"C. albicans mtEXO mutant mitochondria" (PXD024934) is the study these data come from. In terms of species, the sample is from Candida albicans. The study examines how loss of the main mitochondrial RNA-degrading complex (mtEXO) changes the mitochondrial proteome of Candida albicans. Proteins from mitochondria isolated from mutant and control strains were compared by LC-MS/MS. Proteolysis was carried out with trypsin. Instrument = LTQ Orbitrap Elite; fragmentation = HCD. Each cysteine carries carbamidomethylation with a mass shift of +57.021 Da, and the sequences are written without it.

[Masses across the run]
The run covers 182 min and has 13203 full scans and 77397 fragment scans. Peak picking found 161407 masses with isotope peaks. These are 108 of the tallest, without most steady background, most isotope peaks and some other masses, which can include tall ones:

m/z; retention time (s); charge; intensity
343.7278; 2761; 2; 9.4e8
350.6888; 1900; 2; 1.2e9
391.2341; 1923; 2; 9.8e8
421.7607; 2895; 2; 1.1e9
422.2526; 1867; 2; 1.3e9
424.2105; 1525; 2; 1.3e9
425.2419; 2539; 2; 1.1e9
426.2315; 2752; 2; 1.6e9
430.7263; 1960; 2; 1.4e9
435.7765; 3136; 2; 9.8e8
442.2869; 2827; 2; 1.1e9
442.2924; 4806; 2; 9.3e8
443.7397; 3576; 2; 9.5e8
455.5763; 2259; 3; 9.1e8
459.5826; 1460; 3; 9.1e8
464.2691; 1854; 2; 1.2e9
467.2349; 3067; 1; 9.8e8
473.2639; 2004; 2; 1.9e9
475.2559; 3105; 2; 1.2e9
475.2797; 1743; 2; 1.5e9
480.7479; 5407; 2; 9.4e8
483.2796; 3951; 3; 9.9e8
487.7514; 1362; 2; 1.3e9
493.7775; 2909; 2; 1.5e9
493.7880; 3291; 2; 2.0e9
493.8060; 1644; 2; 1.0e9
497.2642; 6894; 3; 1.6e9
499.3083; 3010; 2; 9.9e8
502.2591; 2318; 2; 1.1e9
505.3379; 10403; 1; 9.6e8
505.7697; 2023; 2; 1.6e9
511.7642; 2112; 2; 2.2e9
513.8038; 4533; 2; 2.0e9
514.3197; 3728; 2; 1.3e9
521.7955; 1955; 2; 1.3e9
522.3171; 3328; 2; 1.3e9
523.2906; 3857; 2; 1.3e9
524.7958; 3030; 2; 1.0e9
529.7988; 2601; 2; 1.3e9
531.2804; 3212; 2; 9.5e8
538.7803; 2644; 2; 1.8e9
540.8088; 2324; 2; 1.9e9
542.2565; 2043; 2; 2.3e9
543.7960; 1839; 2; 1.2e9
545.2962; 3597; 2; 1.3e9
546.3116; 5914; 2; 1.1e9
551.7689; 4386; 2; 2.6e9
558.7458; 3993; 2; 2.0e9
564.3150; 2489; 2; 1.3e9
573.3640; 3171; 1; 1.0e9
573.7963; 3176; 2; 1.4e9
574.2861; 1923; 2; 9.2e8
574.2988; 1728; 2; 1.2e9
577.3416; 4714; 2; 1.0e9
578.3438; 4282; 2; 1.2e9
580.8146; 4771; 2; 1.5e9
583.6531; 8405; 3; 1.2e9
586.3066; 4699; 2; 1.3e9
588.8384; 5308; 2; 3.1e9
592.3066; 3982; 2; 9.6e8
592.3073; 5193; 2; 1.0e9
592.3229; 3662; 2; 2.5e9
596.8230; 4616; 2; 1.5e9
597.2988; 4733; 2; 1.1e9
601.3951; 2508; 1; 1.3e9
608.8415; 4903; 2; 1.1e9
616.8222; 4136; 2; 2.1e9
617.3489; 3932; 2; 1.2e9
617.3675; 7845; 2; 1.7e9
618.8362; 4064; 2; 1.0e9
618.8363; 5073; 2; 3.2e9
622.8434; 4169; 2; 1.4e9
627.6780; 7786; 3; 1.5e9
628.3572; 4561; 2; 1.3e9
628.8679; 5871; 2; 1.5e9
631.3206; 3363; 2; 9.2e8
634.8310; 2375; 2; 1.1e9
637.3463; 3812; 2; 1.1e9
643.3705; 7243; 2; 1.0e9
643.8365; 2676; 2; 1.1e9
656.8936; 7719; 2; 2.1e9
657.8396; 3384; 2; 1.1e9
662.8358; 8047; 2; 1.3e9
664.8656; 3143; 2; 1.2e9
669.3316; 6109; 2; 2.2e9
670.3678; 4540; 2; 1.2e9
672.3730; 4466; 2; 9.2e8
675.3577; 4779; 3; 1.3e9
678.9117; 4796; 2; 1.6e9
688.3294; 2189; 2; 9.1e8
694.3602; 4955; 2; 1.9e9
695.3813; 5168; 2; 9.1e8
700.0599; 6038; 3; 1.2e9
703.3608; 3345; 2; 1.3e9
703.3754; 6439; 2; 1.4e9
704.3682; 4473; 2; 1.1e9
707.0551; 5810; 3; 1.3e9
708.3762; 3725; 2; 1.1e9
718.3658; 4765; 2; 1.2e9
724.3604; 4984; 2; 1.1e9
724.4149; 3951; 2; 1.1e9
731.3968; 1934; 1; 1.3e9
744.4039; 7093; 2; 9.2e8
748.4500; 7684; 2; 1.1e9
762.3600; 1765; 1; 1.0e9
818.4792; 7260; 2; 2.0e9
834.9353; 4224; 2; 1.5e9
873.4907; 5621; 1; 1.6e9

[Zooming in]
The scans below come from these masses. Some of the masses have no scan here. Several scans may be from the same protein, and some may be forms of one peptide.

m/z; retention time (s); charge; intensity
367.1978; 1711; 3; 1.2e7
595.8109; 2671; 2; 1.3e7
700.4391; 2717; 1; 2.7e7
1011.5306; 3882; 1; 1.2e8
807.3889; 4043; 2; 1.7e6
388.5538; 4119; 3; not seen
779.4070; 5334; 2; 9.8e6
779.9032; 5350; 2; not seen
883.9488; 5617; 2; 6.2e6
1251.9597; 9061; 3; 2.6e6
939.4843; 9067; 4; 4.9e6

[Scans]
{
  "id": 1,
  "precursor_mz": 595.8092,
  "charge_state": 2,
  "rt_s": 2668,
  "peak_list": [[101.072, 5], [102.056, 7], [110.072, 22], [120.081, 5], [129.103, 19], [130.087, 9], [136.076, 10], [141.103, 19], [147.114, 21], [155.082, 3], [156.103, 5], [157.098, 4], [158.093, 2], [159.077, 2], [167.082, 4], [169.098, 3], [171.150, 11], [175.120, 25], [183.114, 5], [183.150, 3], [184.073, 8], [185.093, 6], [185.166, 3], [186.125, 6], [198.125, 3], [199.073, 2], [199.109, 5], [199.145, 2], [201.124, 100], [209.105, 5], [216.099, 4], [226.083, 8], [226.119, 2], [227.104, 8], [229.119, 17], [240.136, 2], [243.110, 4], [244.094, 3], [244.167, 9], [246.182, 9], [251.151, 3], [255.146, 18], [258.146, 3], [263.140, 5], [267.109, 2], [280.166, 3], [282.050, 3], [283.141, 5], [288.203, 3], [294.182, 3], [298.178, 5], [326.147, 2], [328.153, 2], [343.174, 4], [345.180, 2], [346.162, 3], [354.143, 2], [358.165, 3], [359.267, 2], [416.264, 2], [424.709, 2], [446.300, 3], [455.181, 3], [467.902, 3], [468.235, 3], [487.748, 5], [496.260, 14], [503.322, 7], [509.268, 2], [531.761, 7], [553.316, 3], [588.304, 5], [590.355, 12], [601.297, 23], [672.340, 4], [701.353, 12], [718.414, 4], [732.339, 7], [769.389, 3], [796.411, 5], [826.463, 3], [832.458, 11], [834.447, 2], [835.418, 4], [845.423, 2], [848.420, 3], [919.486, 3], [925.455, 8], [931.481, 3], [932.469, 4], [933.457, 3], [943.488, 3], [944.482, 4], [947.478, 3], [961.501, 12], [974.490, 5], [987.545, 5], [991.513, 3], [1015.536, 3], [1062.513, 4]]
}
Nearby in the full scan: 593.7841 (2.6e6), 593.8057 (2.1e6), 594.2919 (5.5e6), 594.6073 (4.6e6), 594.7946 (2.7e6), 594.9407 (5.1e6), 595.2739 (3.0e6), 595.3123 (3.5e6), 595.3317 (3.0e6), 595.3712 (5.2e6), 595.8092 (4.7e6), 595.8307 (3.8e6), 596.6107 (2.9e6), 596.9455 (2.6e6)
Fragment assignments: y1 +K 147.11, y2 +V 246.18, y3 +I 359.27, y4 +S 446.30, y5 +G 503.32, y6 +S 590.36, y7 +Q 718.41, y8 +N 832.46, y9 +E 961.50, b2 +DI 229.12, b3 +E 358.17, y1-H2O 129.10, y1-NH3 130.09, y9-H2O 943.49, y9-NH3 944.48, b4-NH3 455.18, a2 201.12, internal-GSI-H2O 240.14, internal-GSI 258.15, internal-SGSI 345.18, Q immonium 101.07, E immonium 102.06
Likeliest peptide: DIENQSGSIVK with an M+1 precursor
Match probability: 0.99
Source protein: Protoporphyrinogen oxidase (HEM14, A0A1D8PEF0)

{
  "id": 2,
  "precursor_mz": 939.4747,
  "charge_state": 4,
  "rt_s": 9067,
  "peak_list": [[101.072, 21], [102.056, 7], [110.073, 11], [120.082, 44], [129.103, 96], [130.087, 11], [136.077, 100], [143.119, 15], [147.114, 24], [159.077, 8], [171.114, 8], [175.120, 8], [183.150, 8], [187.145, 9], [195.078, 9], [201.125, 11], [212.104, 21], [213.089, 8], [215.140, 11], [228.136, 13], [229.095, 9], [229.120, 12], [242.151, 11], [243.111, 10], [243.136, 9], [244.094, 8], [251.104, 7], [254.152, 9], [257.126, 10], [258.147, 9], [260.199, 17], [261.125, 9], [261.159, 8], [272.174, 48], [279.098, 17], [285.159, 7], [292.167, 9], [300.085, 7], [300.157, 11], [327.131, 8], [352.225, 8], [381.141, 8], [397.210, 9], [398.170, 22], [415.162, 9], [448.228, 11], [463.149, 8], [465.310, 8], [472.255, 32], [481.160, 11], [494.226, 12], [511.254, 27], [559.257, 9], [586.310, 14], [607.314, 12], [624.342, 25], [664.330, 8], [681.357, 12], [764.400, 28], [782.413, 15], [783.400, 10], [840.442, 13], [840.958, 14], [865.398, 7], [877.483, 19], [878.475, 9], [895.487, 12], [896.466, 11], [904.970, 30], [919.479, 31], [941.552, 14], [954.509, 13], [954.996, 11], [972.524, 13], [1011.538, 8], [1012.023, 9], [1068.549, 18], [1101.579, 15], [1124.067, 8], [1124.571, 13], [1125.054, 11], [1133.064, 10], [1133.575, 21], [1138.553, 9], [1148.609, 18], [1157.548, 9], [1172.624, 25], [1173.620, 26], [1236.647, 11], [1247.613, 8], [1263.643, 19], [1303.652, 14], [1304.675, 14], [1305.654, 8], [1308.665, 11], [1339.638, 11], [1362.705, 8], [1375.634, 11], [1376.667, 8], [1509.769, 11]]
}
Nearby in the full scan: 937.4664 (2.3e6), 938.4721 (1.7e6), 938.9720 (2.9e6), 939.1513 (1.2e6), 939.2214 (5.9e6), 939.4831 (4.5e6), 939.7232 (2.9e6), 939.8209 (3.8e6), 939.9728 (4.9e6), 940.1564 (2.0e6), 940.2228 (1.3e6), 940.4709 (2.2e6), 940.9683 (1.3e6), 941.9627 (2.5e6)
Fragment assignments: y1 +K 147.11, y2 +N 261.16, y4 +PN 472.26, y8 919.48, y10 +TK 1148.61, y11 +D 1263.64, y12 +V 1362.71, y13 +F 1509.77, y15++ +GL 840.44, y16++ +E 904.97, y17++ +V 954.51, y18++ +N 1011.54, y19++ +N 1068.55, y20++ +E 1133.06, b2 +NP 212.10, b3 +D 327.13, b4 +A 398.17, b5 +L 511.25, b6 +L 624.34, b7 +G 681.36, b8 +T 782.41, b9 +I 895.49, b13 1375.63, y1-H2O 129.10, y1-NH3 130.09, y16-NH3++ 896.47, y20-H2O++ 1124.07, y20-NH3++ 1124.57, y24-NH3++ 1339.64, b2-NH3 195.08, b4-NH3 381.14, b5-NH3 494.23, b6-NH3 607.31, b7-NH3 664.33, b8-H2O 764.40, b9-H2O 877.48, b9-NH3 878.48, internal-LG-CO 143.12, internal-GT 159.08, internal-LG 171.11, internal-TI-CO 187.15, internal-DI-CO 201.13, internal-PD 213.09, internal-TI 215.14, internal-NN 229.10, internal-DI 229.12, internal-IE 243.14, internal-EN 244.09, internal-YD-CO 251.10, internal-YD 279.10, internal-DAL 300.16, internal-PDAL 397.21, internal-YDSD 481.16, E immonium 102.06, H immonium 110.07, F immonium 120.08, Y immonium 136.08, y20++ M+1 1133.58
Likeliest peptide: NPDALLGTIYDSDIENNVEGLFVDTKPVHNPNNK with an M+2 precursor
Match probability: 0.95
Source protein: Protoporphyrinogen oxidase (HEM14, A0A1D8PEF0)

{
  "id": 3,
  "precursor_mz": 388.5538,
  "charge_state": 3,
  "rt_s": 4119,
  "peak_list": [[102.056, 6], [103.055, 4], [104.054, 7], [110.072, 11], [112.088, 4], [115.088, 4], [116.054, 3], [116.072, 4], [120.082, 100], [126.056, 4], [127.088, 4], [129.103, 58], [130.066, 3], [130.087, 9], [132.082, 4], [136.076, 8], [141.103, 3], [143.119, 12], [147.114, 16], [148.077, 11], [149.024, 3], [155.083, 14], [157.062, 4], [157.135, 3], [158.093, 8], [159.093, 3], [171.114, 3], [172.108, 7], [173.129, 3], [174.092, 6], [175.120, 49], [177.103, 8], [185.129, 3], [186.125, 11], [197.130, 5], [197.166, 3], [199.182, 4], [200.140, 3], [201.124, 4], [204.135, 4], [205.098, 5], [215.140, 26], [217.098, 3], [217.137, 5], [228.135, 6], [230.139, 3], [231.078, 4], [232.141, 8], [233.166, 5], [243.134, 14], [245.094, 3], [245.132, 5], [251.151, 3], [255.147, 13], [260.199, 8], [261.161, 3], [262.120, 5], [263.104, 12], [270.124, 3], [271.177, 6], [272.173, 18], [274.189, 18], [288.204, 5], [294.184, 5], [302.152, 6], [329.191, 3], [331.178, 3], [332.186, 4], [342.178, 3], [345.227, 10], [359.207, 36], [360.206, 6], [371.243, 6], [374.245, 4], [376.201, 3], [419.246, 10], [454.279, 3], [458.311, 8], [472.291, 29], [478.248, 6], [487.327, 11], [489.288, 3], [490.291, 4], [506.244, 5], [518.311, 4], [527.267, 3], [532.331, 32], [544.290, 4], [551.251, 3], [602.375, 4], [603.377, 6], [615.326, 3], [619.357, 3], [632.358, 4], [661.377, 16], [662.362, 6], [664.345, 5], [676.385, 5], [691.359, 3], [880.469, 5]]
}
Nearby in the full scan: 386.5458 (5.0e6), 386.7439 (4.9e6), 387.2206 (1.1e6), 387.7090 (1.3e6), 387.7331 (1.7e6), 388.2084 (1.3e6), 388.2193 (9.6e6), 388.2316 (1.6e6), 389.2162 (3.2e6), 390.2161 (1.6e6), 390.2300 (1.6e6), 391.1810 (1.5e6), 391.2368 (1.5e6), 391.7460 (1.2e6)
Fragment assignments: y1 +R 175.12, y2 +P 272.17, y3 +S 359.21, y4 +L 472.29, y5 +F 619.36, y6 +G 676.39, y8 +GF 880.47, b2 +GK 186.13, b6 544.29, b7 +F 691.36, y1-NH3 158.09, y2-NH3 255.15, y3-NH3 342.18, y4-H2O 454.28, y4-NH3++ 228.14, b6-NH3 527.27, internal-GFG 262.12, internal-PGF 302.15, internal-PGFGF 506.24, R-NH3 immonium 112.09, F immonium 120.08
Likeliest peptide: GKPGFGFLSPR with an M+1 precursor
Match probability: 0.98
Source protein: Protoporphyrinogen oxidase (HEM14, A0A1D8PEF0)

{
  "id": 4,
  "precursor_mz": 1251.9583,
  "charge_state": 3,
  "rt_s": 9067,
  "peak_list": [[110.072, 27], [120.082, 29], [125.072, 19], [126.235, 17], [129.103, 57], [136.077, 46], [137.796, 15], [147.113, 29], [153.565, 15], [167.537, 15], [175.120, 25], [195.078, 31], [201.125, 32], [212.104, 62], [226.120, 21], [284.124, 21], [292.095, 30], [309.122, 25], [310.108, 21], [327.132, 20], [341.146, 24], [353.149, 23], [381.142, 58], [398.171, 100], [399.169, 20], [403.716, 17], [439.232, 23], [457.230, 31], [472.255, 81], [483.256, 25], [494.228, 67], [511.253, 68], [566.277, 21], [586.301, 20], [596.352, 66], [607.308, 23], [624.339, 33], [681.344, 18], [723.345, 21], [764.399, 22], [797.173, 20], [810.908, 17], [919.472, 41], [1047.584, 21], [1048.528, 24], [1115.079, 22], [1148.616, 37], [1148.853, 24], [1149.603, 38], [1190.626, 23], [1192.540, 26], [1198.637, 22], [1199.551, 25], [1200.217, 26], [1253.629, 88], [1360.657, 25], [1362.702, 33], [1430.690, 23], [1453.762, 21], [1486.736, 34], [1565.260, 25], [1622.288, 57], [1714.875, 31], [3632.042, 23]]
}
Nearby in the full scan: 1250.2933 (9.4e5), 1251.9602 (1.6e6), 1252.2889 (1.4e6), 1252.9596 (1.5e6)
Fragment assignments: y1 +K 147.11, y4 +PNN 472.26, y5 +N 586.30, y6 +H 723.35, y8 +PV 919.47, y9 +K 1047.58, y10 +T 1148.62, y12 +VD 1362.70, y28++ 1565.26, b2 +NP 212.10, b3 +D 327.13, b4 +A 398.17, b5 +L 511.25, b6 +L 624.34, b7 +G 681.34, y1-H2O 129.10, b2-NH3 195.08, b3-H2O 309.12, b3-NH3 310.11, b4-NH3 381.14, b5-NH3 494.23, b6-NH3 607.31, b8-H2O 764.40, a5 483.26, internal-PDA 284.12, H immonium 110.07, F immonium 120.08, Y immonium 136.08
Likeliest peptide: NPDALLGTIYDSDIENNVEGLFVDTKPVHNPNNK with an M+1 precursor
Match probability: 0.50
Alternatives: NPDALLGTIYDSDIENN[Deamidated]VEGLFVDTKPVHNPNNK, probability 0.20; NPDALLGTIYDSDIEN[Deamidated]NVEGLFVDTKPVHNPNNK, probability 0.20
Deamidation and a 13C precursor both add about 1 Da.
Source protein: Protoporphyrinogen oxidase (HEM14, A0A1D8PEF0)

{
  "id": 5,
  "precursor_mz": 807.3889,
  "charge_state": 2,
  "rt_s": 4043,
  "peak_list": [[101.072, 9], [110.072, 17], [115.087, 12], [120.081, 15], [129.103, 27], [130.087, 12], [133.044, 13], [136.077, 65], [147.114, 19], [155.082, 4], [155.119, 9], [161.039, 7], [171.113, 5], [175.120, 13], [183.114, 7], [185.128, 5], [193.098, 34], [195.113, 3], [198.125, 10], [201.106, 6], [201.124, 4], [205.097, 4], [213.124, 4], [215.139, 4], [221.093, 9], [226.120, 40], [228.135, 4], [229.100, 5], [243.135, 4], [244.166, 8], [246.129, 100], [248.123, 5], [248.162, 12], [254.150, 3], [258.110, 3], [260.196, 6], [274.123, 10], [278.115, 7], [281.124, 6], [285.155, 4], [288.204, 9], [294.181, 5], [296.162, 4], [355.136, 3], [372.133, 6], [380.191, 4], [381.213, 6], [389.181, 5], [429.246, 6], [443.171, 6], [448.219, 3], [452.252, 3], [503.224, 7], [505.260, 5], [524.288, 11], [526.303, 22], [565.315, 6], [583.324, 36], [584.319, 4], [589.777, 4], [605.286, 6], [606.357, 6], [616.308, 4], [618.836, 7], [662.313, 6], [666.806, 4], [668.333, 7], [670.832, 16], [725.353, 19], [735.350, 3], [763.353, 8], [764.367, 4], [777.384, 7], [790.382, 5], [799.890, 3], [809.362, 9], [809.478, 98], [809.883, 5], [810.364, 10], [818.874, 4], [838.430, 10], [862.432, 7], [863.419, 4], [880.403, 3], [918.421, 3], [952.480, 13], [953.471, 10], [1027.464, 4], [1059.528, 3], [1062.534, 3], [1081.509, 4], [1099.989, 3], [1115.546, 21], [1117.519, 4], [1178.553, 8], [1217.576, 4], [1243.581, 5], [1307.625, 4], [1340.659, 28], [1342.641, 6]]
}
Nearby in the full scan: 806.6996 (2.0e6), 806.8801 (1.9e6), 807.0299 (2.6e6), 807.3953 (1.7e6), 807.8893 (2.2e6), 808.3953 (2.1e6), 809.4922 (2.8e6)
Fragment assignments: y1 +K 147.11, y2 +T 248.16, y4 +QE 505.26, y5 +Y 668.33, y6 +G 725.35, y7 +L 838.43, y8 +N 952.48, y9 +Y 1115.55, y11 +PQ 1340.66, y11++ 670.83, b2 +CI 274.12, y1-H2O 129.10, y1-NH3 130.09, y11-NH3++ 662.31, a1 133.04, a2 246.13, internal-NLG 285.16, internal-YNLG 448.22, internal-PQYN 503.22, Q immonium 101.07, Y immonium 136.08
Likeliest peptide: CIPQYNLGYQETK
Match probability: 0.99
Source protein: Protoporphyrinogen oxidase (HEM14, A0A1D8PEF0)

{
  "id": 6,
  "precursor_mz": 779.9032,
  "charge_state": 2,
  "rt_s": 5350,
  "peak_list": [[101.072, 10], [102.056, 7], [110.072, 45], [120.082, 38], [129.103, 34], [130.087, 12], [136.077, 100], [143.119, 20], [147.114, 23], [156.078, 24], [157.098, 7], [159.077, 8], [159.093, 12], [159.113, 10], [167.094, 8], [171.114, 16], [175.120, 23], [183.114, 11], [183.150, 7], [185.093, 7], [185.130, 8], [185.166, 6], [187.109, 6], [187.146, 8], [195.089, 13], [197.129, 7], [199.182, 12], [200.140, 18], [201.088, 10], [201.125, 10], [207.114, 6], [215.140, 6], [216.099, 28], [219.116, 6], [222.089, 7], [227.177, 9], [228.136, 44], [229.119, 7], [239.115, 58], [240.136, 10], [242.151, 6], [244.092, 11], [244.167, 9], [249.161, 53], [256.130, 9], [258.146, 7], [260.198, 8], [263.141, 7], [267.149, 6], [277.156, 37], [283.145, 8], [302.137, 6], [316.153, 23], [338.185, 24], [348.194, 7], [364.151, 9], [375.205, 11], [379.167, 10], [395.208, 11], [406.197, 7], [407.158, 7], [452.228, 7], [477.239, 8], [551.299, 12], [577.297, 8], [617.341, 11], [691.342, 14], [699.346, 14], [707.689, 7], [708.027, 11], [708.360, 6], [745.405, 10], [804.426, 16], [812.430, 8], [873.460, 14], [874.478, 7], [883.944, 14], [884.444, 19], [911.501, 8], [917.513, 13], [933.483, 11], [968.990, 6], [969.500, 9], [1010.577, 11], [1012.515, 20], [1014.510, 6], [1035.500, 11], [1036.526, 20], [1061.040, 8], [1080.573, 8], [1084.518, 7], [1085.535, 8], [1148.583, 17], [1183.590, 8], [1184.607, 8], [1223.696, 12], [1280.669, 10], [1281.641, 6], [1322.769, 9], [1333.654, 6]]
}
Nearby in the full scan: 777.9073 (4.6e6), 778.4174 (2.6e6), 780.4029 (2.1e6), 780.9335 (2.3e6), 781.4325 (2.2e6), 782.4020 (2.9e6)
Fragment assignments: y1 +K 147.11, y5 577.30, y6 +N 691.34, y7 +I 804.43, y8 +L 917.51, y9 +Y 1080.57, b2 +YL 277.16, b3 +A 348.19, b4 +E 477.24, y1-H2O 129.10, y1-NH3 130.09, a2 249.16, internal-AEY 364.15, internal-EYL 406.20, E immonium 102.06, Y immonium 136.08
Likeliest peptide: YLAEYLINNTNTK with an M+2 precursor
Match probability: 0.90
Source protein: Protoporphyrinogen oxidase (HEM14, A0A1D8PEF0)

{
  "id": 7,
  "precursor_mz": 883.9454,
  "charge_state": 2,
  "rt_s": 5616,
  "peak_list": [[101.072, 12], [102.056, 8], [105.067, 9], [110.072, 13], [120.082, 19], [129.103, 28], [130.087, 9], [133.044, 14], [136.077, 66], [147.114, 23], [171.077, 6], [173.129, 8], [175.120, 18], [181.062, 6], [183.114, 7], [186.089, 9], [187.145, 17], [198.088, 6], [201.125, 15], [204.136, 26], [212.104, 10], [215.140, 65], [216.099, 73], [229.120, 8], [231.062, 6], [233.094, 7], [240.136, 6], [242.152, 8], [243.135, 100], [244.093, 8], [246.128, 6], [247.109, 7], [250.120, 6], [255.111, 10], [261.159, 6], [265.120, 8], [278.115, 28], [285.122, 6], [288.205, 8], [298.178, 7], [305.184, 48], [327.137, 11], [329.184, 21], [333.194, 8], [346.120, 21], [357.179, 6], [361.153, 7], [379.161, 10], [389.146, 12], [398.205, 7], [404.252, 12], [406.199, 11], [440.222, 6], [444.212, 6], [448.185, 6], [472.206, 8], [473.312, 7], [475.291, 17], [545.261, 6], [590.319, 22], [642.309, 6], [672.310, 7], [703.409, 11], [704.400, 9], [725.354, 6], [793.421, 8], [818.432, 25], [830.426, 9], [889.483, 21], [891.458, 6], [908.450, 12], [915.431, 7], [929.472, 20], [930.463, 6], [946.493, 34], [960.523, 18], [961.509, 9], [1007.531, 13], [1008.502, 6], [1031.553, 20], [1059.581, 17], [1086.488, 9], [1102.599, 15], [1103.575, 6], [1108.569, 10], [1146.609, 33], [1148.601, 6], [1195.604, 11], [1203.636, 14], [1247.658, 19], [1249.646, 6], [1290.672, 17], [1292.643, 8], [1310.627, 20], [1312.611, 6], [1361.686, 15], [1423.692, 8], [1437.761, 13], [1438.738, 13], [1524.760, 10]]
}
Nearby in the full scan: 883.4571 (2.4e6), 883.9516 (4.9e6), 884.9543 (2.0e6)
Fragment assignments: y1 +K 147.11, y2 +G 204.14, y3 +T 305.18, y4 +V 404.25, y5 +A 475.29, y6 +D 590.32, y7 +I 703.41, y8 +D 818.43, y9 +Q 946.49, y10 +I 1059.58, y11 +S 1146.61, y12 +T 1247.66, y14 +YN 1524.76, b2 +IE 243.14, b3 +Y 406.20, y1-H2O 129.10, y1-NH3 130.09, y9-NH3 929.47, a2 215.14, internal-SIQ 329.18, internal-IQD 357.18, internal-YNT-H2O 361.15, internal-YNT 379.16, internal-SIQD 444.21, internal-QDID 472.21, Q immonium 101.07, E immonium 102.06, Y immonium 136.08
Likeliest peptide: IEYNTSIQDIDAVTGK
Match probability: 0.99
Source protein: Protoporphyrinogen oxidase (HEM14, A0A1D8PEF0)

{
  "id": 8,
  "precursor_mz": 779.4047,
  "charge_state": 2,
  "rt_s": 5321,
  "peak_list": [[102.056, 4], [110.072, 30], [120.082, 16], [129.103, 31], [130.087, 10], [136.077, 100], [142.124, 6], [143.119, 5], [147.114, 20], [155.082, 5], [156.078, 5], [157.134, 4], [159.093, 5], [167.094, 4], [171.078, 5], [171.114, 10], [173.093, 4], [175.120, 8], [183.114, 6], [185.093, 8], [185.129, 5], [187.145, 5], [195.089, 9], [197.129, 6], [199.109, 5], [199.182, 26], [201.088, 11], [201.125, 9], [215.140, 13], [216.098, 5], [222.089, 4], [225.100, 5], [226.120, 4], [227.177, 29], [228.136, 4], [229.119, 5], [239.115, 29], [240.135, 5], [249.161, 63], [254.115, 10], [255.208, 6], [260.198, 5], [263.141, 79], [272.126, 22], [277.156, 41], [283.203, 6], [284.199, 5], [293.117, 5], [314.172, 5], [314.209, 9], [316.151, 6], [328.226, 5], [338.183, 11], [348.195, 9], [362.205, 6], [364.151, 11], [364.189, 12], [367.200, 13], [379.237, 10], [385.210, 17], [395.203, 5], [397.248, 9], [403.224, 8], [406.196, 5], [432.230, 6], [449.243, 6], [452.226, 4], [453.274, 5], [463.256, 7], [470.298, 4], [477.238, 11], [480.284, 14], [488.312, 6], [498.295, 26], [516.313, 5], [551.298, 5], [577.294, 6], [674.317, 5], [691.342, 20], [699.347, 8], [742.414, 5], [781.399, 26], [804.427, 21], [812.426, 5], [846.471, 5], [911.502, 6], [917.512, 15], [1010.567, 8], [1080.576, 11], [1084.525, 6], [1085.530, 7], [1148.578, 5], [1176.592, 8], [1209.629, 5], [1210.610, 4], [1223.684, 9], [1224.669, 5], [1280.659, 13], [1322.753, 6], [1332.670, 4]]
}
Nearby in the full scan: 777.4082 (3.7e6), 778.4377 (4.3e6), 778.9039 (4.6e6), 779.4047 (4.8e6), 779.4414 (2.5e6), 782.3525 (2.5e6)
Fragment assignments: y1 +K 147.11, y3 +NT 362.21, y4 +T 463.26, y5 +N 577.29, y6 +N 691.34, y7 +I 804.43, y8 +L 917.51, y9 +Y 1080.58, y10 +E 1209.63, y11 +A 1280.66, b2 +YL 277.16, b3 +A 348.20, b4 +E 477.24, y1-H2O 129.10, y1-NH3 130.09, y6-NH3 674.32, a2 249.16, a4 449.24, internal-LAE 314.17, internal-AEY 364.15, E immonium 102.06, Y immonium 136.08
Likeliest peptide: YLAEYLINNTNTK with an M+1 precursor
Match probability: 0.99
Source protein: Protoporphyrinogen oxidase (HEM14, A0A1D8PEF0)

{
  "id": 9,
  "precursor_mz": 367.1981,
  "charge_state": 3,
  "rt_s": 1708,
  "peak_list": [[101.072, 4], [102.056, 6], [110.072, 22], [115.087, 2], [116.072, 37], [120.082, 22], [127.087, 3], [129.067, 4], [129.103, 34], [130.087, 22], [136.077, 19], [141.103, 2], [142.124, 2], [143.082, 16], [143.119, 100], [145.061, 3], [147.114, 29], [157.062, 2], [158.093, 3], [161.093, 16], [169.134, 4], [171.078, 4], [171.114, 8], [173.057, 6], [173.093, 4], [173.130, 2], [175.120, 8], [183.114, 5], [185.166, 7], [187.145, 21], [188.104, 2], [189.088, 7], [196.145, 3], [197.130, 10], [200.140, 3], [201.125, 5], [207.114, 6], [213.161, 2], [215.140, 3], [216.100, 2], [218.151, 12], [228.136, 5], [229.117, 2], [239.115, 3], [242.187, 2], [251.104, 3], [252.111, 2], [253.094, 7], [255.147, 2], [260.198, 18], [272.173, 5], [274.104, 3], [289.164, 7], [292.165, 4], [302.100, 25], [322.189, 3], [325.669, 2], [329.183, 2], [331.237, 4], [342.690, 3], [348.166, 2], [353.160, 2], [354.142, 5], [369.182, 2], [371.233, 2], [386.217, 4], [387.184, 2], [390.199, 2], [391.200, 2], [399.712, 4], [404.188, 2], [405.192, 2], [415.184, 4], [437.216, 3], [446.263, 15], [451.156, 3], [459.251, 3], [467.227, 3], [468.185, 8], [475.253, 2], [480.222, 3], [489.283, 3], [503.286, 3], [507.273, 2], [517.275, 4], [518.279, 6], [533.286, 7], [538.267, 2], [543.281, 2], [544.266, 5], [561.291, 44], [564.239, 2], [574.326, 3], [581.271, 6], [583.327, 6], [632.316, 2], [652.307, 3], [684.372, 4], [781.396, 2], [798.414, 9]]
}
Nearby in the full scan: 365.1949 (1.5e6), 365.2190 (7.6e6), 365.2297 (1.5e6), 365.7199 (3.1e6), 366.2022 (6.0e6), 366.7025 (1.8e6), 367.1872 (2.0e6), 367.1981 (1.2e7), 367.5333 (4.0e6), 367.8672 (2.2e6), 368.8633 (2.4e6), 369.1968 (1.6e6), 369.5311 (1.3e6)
Fragment assignments: y1 +K 147.11, y2 +A 218.15, y3 +L 331.24, y4 +D 446.26, y5 +H 583.33, y5++ 292.17, y6 +T 684.37, y6++ 342.69, y7 +N 798.41, y7++ 399.71, b2 +ST 189.09, y1-H2O 129.10, y1-NH3 130.09, y2-H2O 200.14, y2-NH3 201.13, y7-NH3 781.40, y7-NH3++ 391.20, b2-H2O 171.08, a2 161.09, internal-TIN 329.18, internal-NTH 353.16, internal-THD 354.14, internal-HDLA 437.22, internal-THDL 467.23, internal-NTHD 468.19, H immonium 110.07
Likeliest peptide: STINTHDLAK
Match probability: 0.99
Source protein: Protoporphyrinogen oxidase (HEM14, A0A1D8PEF0)

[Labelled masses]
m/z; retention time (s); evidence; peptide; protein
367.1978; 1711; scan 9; STINTHDLAK; HEM14
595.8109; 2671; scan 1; DIENQSGSIVK with an M+1 precursor; HEM14
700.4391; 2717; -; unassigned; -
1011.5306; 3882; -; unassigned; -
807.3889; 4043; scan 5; CIPQYNLGYQETK; HEM14
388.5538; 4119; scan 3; GKPGFGFLSPR with an M+1 precursor; HEM14
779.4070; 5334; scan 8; YLAEYLINNTNTK with an M+1 precursor; HEM14
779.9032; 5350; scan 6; YLAEYLINNTNTK with an M+2 precursor; HEM14
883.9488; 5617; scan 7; IEYNTSIQDIDAVTGK; HEM14
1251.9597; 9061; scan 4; NPDALLGTIYDSDIENNVEGLFVDTKPVHNPNNK with an M+1 precursor (uncertain); HEM14
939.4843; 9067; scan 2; NPDALLGTIYDSDIENNVEGLFVDTKPVHNPNNK with an M+2 precursor; HEM14

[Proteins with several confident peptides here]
- Scans 1, 2, 3, 4, 5, 6, 7, 8 and 9: 7 peptides of Protoporphyrinogen oxidase (HEM14, A0A1D8PEF0). These scans cover residues 204-214, 273-301, 312-321, 357-367, 374-407 and 478-490 of its 531 residues.